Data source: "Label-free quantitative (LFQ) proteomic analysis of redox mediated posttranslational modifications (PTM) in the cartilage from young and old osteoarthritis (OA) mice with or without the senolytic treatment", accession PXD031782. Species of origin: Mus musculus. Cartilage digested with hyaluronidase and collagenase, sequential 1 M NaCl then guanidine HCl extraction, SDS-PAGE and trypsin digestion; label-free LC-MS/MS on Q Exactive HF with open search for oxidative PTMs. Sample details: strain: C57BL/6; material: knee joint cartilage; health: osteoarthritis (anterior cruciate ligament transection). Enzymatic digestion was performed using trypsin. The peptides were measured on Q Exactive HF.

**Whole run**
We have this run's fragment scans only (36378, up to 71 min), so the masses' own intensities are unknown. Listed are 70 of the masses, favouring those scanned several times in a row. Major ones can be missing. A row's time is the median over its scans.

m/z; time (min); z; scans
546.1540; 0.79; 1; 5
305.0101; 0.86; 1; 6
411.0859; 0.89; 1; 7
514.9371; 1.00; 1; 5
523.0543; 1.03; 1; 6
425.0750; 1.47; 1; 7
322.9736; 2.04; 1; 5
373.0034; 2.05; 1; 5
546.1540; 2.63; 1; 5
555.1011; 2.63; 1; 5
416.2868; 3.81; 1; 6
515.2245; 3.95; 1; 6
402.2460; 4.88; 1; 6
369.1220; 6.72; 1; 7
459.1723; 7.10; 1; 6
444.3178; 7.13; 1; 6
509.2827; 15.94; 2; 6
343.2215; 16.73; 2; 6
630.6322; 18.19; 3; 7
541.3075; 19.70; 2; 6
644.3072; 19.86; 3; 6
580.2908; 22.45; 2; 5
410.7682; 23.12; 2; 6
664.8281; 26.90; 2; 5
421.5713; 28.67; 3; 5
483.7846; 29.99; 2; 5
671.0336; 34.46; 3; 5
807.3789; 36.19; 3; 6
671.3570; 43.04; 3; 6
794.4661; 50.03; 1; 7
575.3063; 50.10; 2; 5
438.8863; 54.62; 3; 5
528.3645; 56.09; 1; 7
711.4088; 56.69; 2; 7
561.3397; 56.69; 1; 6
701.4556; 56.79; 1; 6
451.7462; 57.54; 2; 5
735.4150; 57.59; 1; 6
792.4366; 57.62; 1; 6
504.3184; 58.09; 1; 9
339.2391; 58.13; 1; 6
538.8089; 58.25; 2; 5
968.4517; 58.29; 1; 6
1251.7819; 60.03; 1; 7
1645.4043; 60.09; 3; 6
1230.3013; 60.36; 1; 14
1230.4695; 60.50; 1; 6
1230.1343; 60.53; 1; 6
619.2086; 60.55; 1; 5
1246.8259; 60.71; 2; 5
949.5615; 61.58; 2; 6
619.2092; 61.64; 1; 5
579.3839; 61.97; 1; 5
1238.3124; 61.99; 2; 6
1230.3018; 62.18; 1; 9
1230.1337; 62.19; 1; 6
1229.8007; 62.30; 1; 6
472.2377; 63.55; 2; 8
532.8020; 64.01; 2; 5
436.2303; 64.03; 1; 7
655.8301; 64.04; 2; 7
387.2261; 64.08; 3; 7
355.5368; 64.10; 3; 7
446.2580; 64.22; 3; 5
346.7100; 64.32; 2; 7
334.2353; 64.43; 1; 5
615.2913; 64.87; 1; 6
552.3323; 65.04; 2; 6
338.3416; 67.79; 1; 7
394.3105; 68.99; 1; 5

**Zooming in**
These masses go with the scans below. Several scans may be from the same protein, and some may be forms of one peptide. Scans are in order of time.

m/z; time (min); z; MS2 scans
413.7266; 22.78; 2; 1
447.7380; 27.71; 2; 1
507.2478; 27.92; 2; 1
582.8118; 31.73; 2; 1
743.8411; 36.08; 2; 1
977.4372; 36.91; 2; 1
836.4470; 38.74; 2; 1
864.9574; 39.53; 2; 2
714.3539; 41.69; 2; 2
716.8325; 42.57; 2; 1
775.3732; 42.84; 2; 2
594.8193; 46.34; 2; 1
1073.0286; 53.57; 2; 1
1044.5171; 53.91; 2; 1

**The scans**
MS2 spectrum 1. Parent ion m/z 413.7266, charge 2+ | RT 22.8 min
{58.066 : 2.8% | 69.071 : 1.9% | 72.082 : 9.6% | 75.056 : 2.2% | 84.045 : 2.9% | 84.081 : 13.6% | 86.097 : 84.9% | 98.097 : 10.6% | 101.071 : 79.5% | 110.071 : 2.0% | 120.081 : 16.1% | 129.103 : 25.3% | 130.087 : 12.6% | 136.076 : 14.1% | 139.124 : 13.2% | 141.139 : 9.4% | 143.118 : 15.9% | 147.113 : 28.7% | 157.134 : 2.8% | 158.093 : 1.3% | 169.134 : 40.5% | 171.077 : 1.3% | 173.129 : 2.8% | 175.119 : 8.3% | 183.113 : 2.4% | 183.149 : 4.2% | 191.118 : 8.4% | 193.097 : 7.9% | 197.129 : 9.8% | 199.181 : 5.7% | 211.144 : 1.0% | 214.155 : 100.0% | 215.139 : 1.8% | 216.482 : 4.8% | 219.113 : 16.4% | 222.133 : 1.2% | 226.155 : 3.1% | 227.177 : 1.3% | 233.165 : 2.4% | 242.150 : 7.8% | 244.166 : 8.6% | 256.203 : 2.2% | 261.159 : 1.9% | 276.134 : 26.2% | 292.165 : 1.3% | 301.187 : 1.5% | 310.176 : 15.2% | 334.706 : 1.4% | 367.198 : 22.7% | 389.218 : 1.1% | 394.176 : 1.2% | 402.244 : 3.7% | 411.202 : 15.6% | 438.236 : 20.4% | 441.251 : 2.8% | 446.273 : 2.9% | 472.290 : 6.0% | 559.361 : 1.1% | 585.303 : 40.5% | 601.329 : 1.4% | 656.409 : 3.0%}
Matched peaks:
y1 +K 147.113
y2 +Y 310.176
y3 +G 367.198
y4 +A 438.236
y5 +F 585.303
b2 +(+57.02)-AI 242.150
b3 +F 389.218
y1-H2O 129.103
y1-NH3 130.087
y2-H2O 292.165
a1 101.071
a2 214.155
int FA-CO 191.118
int FA 219.113
int IF-CO 233.165
int IF 261.159
int FAG 276.134
immonium K-NH3 84.081
immonium L/I 86.097
immonium F 120.081
immonium Y 136.076
ID: (+57.02)-AIFAGYK
How sure: moderate, 70%

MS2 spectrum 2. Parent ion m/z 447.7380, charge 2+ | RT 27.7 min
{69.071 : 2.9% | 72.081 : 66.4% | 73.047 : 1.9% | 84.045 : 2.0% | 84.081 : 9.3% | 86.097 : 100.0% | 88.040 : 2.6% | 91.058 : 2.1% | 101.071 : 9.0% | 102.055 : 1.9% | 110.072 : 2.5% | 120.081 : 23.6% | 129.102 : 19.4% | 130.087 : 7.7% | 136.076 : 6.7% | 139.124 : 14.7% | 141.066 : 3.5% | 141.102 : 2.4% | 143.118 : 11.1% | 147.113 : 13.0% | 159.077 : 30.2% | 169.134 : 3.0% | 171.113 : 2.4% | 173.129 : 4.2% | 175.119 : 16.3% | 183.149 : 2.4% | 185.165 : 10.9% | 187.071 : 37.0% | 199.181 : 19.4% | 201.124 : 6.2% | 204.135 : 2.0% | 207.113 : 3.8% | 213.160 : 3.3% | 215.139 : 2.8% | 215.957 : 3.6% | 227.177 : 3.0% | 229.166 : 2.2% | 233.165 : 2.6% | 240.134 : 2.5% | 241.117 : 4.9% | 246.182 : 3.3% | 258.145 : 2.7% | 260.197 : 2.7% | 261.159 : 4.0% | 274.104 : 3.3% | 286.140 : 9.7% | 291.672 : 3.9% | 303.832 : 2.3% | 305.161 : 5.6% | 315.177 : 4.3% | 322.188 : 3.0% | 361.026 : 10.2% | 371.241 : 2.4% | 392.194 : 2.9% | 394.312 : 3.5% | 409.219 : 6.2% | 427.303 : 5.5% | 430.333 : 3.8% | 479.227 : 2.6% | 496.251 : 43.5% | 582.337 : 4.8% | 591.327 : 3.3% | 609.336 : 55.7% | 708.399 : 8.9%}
Matched peaks:
y1 +R 175.119
y2 +F 322.188
y3 +S 409.219
y4 +S 496.251
y5 +L 609.336
y6 +V 708.399
b2 +DA 187.071
b3 +V 286.140
y2-NH3 305.161
y3-NH3 392.194
y4-NH3 479.227
y5-H2O 591.327
a1 88.040
a2 159.077
a3 258.145
int AV-CO 143.118
int AV 171.113
int LS-CO 173.129
int VL-CO 185.165
int LS 201.124
int VL 213.160
immonium V 72.081
immonium L/I 86.097
immonium F 120.081
ID: DAVLSSFR
How sure: very strong, 99%

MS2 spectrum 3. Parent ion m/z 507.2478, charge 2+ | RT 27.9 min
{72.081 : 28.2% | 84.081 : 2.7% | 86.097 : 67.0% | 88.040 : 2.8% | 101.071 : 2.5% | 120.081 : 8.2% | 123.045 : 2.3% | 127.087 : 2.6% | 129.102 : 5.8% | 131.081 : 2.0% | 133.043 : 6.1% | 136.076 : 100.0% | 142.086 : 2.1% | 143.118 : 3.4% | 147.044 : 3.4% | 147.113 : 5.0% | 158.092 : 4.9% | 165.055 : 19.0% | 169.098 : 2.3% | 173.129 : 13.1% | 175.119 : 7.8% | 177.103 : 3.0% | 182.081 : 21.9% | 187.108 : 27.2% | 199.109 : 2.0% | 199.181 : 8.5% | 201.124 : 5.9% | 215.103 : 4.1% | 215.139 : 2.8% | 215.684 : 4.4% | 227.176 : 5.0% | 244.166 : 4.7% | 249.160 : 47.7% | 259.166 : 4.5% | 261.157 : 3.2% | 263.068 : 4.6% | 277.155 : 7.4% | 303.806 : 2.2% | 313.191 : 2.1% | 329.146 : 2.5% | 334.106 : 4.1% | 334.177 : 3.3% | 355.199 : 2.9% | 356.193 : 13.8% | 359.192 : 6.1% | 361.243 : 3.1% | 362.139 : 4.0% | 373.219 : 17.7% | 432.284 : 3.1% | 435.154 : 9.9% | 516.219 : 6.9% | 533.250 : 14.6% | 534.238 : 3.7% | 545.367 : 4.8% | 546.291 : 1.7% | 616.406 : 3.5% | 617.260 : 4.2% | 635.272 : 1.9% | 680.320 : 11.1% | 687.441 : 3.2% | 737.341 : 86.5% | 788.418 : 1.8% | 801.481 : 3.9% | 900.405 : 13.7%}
Matched peaks:
y1 +R 175.119
y3 +PT 373.219
y4 +C(+57.02) 533.250
y5 +F 680.320
y6 +G 737.341
y7 +Y 900.405
b2 +LY 277.155
b3 +G 334.177
y1-NH3 158.092
y3-NH3 356.193
y4-NH3 516.219
a2 249.160
int PT 199.109
immonium L/I 86.097
immonium F 120.081
immonium C(cam) 133.043
immonium Y 136.076
ID: LYGFC(+57.02)PTR
How sure: very strong, 99%

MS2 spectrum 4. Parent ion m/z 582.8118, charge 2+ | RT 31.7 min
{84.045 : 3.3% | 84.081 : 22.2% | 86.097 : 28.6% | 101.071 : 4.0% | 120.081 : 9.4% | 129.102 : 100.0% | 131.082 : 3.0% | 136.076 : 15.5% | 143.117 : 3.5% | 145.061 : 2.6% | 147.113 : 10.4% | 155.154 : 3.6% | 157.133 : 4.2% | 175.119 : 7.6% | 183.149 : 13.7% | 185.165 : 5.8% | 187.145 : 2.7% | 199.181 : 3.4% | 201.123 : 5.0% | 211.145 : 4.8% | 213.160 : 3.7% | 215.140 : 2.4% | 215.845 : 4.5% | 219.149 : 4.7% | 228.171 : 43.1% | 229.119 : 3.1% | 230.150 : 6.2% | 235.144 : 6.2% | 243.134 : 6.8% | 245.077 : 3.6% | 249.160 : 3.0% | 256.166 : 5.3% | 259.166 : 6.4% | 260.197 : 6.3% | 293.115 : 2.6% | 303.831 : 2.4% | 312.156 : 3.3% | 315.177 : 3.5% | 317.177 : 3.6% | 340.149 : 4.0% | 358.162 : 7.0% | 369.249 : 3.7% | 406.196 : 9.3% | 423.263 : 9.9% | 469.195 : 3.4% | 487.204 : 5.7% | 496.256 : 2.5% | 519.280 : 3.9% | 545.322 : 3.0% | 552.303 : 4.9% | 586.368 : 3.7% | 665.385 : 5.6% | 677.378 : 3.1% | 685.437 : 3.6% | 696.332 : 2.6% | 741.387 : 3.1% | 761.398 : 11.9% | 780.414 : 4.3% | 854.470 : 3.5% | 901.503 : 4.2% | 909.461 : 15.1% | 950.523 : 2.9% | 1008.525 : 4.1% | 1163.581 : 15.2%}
Matched peaks:
y1 +K 147.113
y2 +L 260.197
y3 +Y 423.263
y4 +E 552.303
y5 +I 665.385
y6 +D 780.414
y7 +E 909.461
y8 +V 1008.525
b2 +(+57.02)-VV 256.166
y8-NH3++ 496.256
a1 129.102
a2 228.171
int VE-CO 201.123
int IE-CO 215.140
int VE 229.119
int IE 243.134
int ED 245.077
int EY 293.115
int EDI-H2O 340.149
int EDI 358.162
int IEY 406.196
int EDIE 487.204
int IEYL 519.280
immonium E-H2O 84.045
immonium K-NH3 84.081
immonium L/I 86.097
immonium Y 136.076
ID: (+57.02)-VVEDIEYLK
How sure: strong, 90%

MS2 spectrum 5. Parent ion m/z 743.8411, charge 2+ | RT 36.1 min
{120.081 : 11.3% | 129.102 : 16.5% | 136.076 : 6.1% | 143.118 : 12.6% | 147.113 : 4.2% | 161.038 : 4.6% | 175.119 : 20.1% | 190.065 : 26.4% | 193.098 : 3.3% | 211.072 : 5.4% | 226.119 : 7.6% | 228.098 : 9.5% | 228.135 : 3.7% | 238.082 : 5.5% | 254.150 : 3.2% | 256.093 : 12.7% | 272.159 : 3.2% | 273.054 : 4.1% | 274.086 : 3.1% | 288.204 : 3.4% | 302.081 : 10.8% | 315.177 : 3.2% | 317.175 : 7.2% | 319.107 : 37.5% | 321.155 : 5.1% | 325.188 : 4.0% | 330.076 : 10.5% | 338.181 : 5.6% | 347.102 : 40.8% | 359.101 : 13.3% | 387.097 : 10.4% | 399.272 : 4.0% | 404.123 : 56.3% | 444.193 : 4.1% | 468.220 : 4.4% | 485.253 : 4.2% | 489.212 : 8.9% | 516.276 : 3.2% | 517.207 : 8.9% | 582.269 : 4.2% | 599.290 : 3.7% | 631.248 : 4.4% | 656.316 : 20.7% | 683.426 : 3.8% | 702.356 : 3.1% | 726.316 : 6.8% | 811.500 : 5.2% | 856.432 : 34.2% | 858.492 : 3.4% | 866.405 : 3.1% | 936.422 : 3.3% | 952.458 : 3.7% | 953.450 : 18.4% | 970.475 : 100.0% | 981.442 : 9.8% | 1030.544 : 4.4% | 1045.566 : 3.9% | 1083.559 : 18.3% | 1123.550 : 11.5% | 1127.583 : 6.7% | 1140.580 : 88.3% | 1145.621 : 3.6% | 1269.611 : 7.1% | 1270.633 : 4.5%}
Matched peaks:
y1 +R 175.119
y2 +Y 338.181
y3 +F 485.253
y4 +N 599.290
y5 +G 656.316
y7 +IS 856.432
y8 +N 970.475
y9 +I 1083.559
y10 +G 1140.580
y11 +E 1269.611
b2 +(+57.02)-C(+57.02)E 347.102
b3 +G 404.123
b4 +I 517.207
b5 +N 631.248
y2-NH3 321.155
y3-NH3 468.220
y4-NH3 582.269
y8-H2O 952.458
y8-NH3 953.450
y10-NH3 1123.550
a1 190.065
a2 319.107
a4 489.212
int IN 228.135
immonium F 120.081
immonium Y 136.076
ID: (+57.02)-C(+57.02)EGINISGNFYR
How sure: moderate, 70%

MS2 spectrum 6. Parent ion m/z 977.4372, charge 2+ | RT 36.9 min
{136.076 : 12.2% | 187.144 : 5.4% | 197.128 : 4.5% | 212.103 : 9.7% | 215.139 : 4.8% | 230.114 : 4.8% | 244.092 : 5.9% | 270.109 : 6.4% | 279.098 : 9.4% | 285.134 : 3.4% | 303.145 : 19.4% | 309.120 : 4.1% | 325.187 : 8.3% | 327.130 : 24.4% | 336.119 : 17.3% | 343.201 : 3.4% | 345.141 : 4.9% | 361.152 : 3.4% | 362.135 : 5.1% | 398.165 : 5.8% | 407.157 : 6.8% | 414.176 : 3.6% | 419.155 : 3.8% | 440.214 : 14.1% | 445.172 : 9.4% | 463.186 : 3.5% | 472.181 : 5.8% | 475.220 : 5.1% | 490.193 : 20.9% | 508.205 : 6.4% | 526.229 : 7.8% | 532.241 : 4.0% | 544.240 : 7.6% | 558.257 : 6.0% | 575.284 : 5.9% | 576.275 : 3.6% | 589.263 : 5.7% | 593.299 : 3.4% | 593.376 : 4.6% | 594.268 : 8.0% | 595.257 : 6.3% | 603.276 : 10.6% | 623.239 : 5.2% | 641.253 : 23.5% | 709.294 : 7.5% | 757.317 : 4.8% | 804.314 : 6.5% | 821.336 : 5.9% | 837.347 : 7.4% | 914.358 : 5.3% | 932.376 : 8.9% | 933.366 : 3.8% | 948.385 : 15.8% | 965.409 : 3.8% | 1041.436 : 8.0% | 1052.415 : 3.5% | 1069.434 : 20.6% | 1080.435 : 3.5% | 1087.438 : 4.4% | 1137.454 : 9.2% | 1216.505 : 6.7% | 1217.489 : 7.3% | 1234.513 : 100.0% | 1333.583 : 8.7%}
Matched peaks:
y2 +HF 303.145
y4 +YQ 594.268
y5 +D 709.294
y7 +GA 837.347
y8 +Q 965.409
y9 +D 1080.435
y10 +G 1137.454
y11 +P 1234.513
y12 +V 1333.583
b2 +YD 279.098
b3 +G 336.119
b4 +A 407.157
b5 +T 508.205
y2-H2O 285.134
y3-NH3 414.176
y8-NH3 948.385
y11-H2O 1216.505
y11-NH3 1217.489
b5-H2O 490.193
b6-H2O 603.276
int TI-CO 187.144
int VP 197.128
int GAT-H2O 212.103
int TI 215.139
int GAT 230.114
int DQ 244.092
int PGD 270.109
int DGAT 345.141
int PGDQ 398.165
int PGDQGA 526.229
immonium Y 136.076
ID: YDGATIVPGDQGADYQHF
How sure: very strong, 99%

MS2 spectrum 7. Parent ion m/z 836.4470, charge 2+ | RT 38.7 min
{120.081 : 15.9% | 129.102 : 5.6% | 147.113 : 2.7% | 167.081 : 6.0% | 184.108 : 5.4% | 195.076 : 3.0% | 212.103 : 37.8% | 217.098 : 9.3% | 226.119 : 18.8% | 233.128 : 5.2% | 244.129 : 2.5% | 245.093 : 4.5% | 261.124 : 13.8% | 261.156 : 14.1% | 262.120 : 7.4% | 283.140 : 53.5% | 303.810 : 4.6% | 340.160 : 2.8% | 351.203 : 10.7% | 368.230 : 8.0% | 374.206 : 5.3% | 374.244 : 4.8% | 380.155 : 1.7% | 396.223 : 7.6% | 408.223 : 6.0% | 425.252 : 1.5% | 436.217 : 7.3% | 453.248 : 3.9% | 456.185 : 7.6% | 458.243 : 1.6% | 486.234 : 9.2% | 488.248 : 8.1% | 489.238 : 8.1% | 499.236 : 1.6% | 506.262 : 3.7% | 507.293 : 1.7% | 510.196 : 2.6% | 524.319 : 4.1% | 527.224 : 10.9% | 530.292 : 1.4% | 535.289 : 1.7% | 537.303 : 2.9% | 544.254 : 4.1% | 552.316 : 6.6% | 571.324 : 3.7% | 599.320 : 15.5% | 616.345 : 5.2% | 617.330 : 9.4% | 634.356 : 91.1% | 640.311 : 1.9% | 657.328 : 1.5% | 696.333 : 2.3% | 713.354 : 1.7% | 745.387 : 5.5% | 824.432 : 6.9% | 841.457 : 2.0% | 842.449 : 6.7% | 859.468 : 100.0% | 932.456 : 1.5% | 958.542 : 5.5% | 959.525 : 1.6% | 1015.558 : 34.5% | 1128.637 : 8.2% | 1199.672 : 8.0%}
Matched peaks:
y1 +K 147.113
y2 +N 261.156
y3 +L 374.244
y4 +Y 537.303
y5 +P 634.356
y7 +PQ 859.468
y8 +V 958.542
y9 +G 1015.558
y10 +I 1128.637
y11 +A 1199.672
b2 +FN 262.120
b5 +PNA 544.254
b6 +I 657.328
y1-H2O 129.102
y2-NH3 244.129
y5-NH3 617.330
y6-NH3 745.387
y7-NH3 842.449
b2-NH3 245.093
b4-NH3 456.185
b5-NH3 527.224
b6-NH3 640.311
b7-H2O 696.333
int NP-CO 184.108
int NP 212.103
int PQ 226.119
int PY-CO 233.128
int PY 261.124
int PNA 283.140
int PYL 374.206
int PNAI 396.223
int PNAIG 453.248
int PQPY 486.234
int PYLN 488.248
int PNAIGV 552.316
int PQPYL 599.320
immonium F 120.081
ID: FNPNAIGVPQPYLNK
How sure: very strong, 99%

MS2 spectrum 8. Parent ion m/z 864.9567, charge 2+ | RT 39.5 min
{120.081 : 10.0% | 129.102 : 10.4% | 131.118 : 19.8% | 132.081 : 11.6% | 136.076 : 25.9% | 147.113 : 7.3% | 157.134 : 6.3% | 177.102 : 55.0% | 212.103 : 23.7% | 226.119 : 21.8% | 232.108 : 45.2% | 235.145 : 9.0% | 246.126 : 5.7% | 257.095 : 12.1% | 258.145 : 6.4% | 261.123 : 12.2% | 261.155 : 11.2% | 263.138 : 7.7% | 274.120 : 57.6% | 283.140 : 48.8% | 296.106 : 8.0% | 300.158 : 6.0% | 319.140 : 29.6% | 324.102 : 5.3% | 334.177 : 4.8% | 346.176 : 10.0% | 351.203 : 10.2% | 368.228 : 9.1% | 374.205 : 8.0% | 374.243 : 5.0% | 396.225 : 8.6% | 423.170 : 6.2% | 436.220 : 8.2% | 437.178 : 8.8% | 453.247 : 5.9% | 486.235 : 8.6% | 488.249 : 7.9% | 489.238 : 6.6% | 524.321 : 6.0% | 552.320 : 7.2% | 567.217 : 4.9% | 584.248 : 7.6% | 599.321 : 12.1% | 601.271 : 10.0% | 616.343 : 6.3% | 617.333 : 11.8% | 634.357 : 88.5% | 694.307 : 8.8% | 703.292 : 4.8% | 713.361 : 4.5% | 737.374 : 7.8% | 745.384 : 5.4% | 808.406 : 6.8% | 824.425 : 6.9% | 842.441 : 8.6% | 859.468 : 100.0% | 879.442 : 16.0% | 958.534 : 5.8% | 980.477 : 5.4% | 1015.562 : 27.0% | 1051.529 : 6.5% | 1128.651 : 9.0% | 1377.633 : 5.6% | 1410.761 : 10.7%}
Compared with scan 7, the neutral mass is about 57.02 Da heavier. The peaks in common include scan 7's y1, y2, y3, y5, y7, y8, y9 and y10. Moved by the same mass: that scan's b2 to 319.140, b5 to 601.271.
Matched peaks:
y1 +K 147.113
y2 +N 261.155
y3 +L 374.243
y5 +PY 634.357
y7 +PQ 859.468
y8 +V 958.534
y9 +G 1015.562
y10 +I 1128.651
y13 +PNA 1410.761
b2 +(+57.02)-FN 319.140
b5 +PNA 601.271
y1-H2O 129.102
y5-NH3 617.333
y6-NH3 745.384
y7-NH3 842.441
b5-NH3 584.248
a1 177.102
int NP 212.103
int PQ 226.119
int PY 261.123
int PNA 283.140
int PYL 374.205
int PNAI 396.225
int PNAIG 453.247
int PQPY 486.235
int PYLN 488.249
int PQPYL 599.321
int PQPYLN 713.361
immonium F 120.081
immonium Y 136.076
ID: (+57.02)-FNPNAIGVPQPYLNK
How sure: moderate, 70%

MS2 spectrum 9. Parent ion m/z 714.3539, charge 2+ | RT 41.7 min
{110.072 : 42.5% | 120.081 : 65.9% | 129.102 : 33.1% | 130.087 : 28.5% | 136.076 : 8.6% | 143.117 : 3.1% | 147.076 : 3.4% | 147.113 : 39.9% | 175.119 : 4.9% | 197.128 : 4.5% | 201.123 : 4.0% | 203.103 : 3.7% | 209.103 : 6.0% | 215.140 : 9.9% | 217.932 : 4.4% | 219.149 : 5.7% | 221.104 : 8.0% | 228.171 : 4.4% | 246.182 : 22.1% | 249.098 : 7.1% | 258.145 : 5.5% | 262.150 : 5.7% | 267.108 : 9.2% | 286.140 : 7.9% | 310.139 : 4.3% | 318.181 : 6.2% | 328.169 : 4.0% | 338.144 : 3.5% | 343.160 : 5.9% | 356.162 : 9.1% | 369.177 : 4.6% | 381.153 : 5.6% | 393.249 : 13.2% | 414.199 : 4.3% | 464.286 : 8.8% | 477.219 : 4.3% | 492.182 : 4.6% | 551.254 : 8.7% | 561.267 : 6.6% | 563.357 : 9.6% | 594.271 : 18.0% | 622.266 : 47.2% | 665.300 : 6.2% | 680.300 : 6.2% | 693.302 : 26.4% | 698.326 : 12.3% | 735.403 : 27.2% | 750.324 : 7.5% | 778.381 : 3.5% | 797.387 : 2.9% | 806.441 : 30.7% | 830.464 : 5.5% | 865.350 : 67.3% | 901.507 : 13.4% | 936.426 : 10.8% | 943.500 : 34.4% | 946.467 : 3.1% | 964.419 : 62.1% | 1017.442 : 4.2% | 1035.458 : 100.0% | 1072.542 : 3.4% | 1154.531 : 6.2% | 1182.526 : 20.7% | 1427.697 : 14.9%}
Matched peaks:
y1 +K 147.113
y2 +V 246.182
y3 +F 393.249
y4 +A 464.286
y5 +V 563.357
y7 +GD 735.403
y8 +A 806.441
y9 +H 943.500
y10 +E 1072.542
b3 +C(+39.99)LV 356.162
b5 +EH 622.266
b6 +A 693.302
b7 +G 750.324
b8 +D 865.350
b9 +V 964.419
b10 +A 1035.458
b11 +F 1182.526
y1-H2O 129.102
y1-NH3 130.087
y2-H2O 228.171
b10-H2O 1017.442
a3 328.169
a5 594.271
a9 936.426
a11 1154.531
p 1427.697
int HA 209.103
int EH-H2O 249.098
int EH 267.108
int DVA 286.140
int VAF 318.181
int EHA 338.144
int AGDV 343.160
int HAGD 381.153
immonium H 110.072
immonium F 120.081
ID: C(+39.99)LVEHAGDVAFVK
How sure: moderate, 70%

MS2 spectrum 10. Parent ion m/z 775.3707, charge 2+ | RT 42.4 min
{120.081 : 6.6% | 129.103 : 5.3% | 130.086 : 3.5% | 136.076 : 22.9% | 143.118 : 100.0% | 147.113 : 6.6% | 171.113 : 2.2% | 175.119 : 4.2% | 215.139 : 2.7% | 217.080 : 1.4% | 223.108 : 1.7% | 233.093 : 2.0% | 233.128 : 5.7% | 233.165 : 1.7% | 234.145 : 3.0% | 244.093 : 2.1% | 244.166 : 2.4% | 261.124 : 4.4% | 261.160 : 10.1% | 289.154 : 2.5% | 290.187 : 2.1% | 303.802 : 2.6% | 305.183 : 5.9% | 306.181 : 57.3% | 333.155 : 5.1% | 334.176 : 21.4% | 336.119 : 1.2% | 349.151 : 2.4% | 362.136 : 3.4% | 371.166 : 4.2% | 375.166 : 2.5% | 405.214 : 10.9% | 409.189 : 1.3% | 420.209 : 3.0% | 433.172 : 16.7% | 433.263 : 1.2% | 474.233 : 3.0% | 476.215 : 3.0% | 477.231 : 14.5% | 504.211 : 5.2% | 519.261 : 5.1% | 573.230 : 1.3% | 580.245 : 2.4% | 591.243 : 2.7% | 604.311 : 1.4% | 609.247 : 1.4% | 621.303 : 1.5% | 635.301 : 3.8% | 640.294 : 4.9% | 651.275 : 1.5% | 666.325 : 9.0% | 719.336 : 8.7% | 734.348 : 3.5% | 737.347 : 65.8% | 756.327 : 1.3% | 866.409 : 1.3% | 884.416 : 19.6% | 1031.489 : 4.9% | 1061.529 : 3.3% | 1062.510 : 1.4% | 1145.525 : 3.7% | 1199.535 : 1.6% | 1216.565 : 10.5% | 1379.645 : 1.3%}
Matched peaks:
y1 +K 147.113
y2 +S 234.145
y3 +A 305.183
y4 +D 420.209
y5 +G 477.231
y6 +Y 640.294
y7 +P 737.347
y8 +F 884.416
y9 +F 1031.489
y10 +N 1145.525
y11 +A 1216.565
b1 +(+57.02)-I 171.113
b2 +Y 334.176
b3 +A 405.214
b4 +N 519.261
b5 +F 666.325
y1-H2O 129.103
y1-NH3 130.086
y7-H2O 719.336
y8-H2O 866.409
y11-NH3 1199.535
a1 143.118
a2 306.181
int PY-CO 233.128
int GDA 244.093
int PY 261.124
int ANF 333.155
int YGD 336.119
int YAN 349.151
int NFF 409.189
int PYGD 433.172
int PYGDA 504.211
int PYGDAS 591.243
immonium F 120.081
immonium Y 136.076
ID: (+57.02)-IYANFFPYGDASK
How sure: strong, 90%

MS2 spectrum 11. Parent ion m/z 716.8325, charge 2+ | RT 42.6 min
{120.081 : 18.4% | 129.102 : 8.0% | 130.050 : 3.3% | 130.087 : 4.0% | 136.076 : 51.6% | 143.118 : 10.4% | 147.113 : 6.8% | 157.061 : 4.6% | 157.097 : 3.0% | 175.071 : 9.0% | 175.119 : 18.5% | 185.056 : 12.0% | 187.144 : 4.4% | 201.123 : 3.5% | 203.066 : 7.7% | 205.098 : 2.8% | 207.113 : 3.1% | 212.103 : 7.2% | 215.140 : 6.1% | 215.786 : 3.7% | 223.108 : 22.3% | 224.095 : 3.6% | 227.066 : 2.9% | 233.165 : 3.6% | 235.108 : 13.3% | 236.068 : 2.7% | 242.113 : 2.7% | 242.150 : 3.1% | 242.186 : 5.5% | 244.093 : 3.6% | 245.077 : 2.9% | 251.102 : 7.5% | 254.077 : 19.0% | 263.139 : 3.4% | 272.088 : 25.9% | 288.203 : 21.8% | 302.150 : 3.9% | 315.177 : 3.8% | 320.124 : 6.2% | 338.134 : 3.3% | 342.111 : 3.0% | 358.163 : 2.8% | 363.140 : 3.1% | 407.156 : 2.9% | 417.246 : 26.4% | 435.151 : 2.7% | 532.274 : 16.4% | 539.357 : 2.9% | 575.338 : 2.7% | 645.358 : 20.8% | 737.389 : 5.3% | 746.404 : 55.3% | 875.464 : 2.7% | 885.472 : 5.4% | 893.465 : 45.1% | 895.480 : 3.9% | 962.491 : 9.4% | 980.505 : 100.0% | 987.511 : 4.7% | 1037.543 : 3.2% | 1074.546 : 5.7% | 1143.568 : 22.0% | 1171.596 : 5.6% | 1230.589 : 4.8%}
Matched peaks:
y1 +R 175.119
y2 +L 288.203
y3 +E 417.246
y4 +D 532.274
y5 +L 645.358
y6 +T 746.404
y8 +SF 980.505
y9 +Y 1143.568
b2 +DS 203.066
y7-H2O 875.464
y8-H2O 962.491
b2-H2O 185.056
b3-H2O 272.088
b4-H2O 435.151
a2 175.071
int TL-CO 187.144
int SF-CO 207.113
int TL 215.140
int SY-CO 223.108
int DE-H2O 227.066
int SF 235.108
int DE 245.077
int SY 251.102
int SSY-H2O 320.124
int SSY 338.134
int LDE 358.163
immonium F 120.081
immonium Y 136.076
ID: DSSYSFTLDELR
How sure: very strong, 99%

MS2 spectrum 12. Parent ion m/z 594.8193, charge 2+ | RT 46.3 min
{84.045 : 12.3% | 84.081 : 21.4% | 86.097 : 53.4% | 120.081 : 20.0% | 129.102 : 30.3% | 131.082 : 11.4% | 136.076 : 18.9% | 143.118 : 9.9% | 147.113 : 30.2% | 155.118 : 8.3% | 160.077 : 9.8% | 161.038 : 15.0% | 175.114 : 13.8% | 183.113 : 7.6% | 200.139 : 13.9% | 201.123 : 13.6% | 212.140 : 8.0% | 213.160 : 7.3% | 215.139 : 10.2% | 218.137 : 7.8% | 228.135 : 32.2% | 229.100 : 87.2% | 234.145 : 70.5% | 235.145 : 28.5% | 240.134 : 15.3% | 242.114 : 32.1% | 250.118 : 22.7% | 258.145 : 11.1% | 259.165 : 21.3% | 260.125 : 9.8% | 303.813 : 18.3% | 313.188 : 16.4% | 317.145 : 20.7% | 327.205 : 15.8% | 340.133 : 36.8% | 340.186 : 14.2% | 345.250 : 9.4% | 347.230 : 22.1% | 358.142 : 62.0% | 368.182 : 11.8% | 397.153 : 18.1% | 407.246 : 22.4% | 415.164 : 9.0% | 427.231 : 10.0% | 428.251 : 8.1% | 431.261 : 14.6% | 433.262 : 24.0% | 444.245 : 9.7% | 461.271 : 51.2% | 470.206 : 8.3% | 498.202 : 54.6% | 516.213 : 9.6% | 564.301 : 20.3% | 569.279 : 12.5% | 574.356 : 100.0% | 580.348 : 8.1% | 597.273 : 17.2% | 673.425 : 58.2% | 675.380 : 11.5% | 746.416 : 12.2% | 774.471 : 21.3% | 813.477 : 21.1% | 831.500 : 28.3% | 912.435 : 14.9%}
Matched peaks:
y1 +K 147.113
y2 +S 234.145
y3 +I 347.230
y4 +N 461.271
y5 +L 574.356
y6 +V 673.425
y7 +T 774.471
y8 +G 831.500
b3 +C(+39.99)IT 358.142
b4 +G 415.164
b5 +T 516.213
y1-H2O 129.102
y4-NH3 444.245
y8-H2O 813.477
y8-H2O++ 407.246
b3-H2O 340.133
b4-H2O 397.153
b5-H2O 498.202
b6-H2O 597.273
a2 229.100
int TV-H2O 183.113
int LN-CO 200.139
int TV 201.123
int VL 213.160
int IT 215.139
int LN 228.135
int GTV-H2O 240.134
int TGT-H2O 242.114
int GTV 258.145
int TGT 260.125
int VLN 327.205
int TVLN 428.251
immonium K-NH3 84.081
immonium L/I 86.097
ID: C(+39.99)ITGTVLNISK
How sure: moderate, 70%

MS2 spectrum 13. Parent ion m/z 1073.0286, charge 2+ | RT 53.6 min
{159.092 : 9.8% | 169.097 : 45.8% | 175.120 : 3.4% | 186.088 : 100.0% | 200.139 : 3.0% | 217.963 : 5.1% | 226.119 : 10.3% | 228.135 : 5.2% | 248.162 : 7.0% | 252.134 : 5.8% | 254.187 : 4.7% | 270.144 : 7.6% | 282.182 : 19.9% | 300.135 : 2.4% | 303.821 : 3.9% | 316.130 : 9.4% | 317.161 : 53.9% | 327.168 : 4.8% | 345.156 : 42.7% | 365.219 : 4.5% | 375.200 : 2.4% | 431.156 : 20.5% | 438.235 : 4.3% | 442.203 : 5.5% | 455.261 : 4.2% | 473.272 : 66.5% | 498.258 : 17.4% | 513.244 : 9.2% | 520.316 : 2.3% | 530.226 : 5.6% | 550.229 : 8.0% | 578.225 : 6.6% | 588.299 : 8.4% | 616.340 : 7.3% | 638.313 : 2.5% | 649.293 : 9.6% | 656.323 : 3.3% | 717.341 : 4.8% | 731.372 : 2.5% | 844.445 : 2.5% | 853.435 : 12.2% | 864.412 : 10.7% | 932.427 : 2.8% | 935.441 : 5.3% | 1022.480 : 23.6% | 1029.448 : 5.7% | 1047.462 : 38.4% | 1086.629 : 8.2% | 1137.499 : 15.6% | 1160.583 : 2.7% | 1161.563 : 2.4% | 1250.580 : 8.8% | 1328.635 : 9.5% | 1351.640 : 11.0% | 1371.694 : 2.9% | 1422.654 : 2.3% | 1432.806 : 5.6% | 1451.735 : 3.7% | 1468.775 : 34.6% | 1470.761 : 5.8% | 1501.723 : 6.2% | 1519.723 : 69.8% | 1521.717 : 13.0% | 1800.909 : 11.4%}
Matched peaks:
y2 +TK 248.162
y4 +PQ 473.272
y5 +D 588.299
y6 +E 717.341
y7 +F 864.412
y8 +A 935.441
y9 +S 1022.480
y10 +D 1137.499
y11 +L 1250.580
y12 +T 1351.640
y13 +A 1422.654
y14 +P 1519.723
y17 +PAL 1800.909
b2 +(+57.02)-TW 345.156
b3 +P 442.203
b4 +A 513.244
y4-H2O 455.261
y14-H2O 1501.723
a2 317.161
int PA 169.097
int PQ 226.119
int PAT-H2O 252.134
int PAT 270.144
int PAL 282.182
int PQT 327.168
int PATLD 498.258
immonium W 159.092
ID: (+57.02)-TWPALPATLDSAFEDPQTK
How sure: moderate, 70%

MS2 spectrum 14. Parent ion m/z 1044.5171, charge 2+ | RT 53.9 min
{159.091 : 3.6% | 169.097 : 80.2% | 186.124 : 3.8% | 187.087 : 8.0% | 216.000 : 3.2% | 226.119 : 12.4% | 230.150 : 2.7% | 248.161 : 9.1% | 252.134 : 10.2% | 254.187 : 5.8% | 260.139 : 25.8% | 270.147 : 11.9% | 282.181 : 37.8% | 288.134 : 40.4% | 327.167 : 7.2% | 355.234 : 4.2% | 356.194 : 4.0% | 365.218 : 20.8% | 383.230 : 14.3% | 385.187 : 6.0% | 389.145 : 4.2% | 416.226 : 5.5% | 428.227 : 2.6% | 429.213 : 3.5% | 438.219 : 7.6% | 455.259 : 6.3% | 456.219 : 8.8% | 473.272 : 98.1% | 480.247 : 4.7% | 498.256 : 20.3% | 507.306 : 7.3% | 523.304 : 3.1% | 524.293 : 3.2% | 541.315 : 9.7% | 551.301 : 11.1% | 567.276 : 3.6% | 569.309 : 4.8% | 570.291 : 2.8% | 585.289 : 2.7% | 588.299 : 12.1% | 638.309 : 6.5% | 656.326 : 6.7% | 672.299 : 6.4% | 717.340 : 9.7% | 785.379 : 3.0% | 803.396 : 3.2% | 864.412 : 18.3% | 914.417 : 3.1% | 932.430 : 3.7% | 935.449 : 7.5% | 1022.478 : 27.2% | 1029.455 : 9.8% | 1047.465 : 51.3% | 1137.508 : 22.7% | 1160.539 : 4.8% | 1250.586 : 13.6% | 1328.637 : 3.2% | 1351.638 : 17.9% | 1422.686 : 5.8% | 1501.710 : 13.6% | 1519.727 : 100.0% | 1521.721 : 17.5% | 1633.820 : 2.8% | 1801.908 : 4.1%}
Matched peaks:
y2 +TK 248.161
y4 +PQ 473.272
y5 +D 588.299
y6 +E 717.340
y7 +F 864.412
y8 +A 935.449
y9 +S 1022.478
y10 +D 1137.508
y11 +L 1250.586
y12 +T 1351.638
y13 +A 1422.686
y14 +P 1519.727
b2 +TW 288.134
b3 +P 385.187
b4 +A 456.219
b5 +L 569.309
y2-H2O 230.150
y4-H2O 455.259
y5-H2O 570.291
y14-H2O 1501.710
b4-H2O 438.219
b5-H2O 551.301
a2 260.139
a4 428.227
a5 541.315
int PA 169.097
int PQ 226.119
int PAT-H2O 252.134
int PAT 270.147
int PAL 282.181
int PQT 327.167
int LPAT 383.230
int PATLD 498.256
int PATLDS 585.289
immonium W 159.091
ID: TWPALPATLDSAFEDPQTK
How sure: very strong, 99%

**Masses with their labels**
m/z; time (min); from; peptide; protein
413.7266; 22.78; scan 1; (+57.02)-AIFAGYK (uncertain); Rpl35a, if the peptide is right
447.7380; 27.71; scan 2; DAVLSSFR; Siglec1
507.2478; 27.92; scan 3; LYGFC(+57.02)PTR; Mmp9
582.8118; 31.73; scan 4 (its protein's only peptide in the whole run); (+57.02)-VVEDIEYLK; Ndufa10 (rests on one peptide)
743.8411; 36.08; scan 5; (+57.02)-C(+57.02)EGINISGNFYR (uncertain); Rpl13a, if the peptide is right
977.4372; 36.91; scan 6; YDGATIVPGDQGADYQHF; Cotl1
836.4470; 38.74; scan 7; FNPNAIGVPQPYLNK; Cilp
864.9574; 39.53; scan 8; (+57.02)-FNPNAIGVPQPYLNK (uncertain); Cilp, if the peptide is right
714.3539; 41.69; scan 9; C(+39.99)LVEHAGDVAFVK (uncertain); Meltf, if the peptide is right
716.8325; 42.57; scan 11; DSSYSFTLDELR; Meltf
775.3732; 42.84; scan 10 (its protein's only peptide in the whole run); (+57.02)-IYANFFPYGDASK; Hpcal1 (or a close relative) (rests on one peptide)
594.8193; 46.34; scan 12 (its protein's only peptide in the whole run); C(+39.99)ITGTVLNISK (uncertain); Rsl1d1, if the peptide is right (rests on one peptide)
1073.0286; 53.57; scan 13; (+57.02)-TWPALPATLDSAFEDPQTK (uncertain); Mmp9, if the peptide is right
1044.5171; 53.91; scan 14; TWPALPATLDSAFEDPQTK; Mmp9

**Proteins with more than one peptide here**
- Scans 3 and 14: 2 peptides of Matrix metalloproteinase-9 (Mmp9, P41245). These scans cover residues 325-332 and 577-595 of its 730 residues. Scan 13 may belong here too.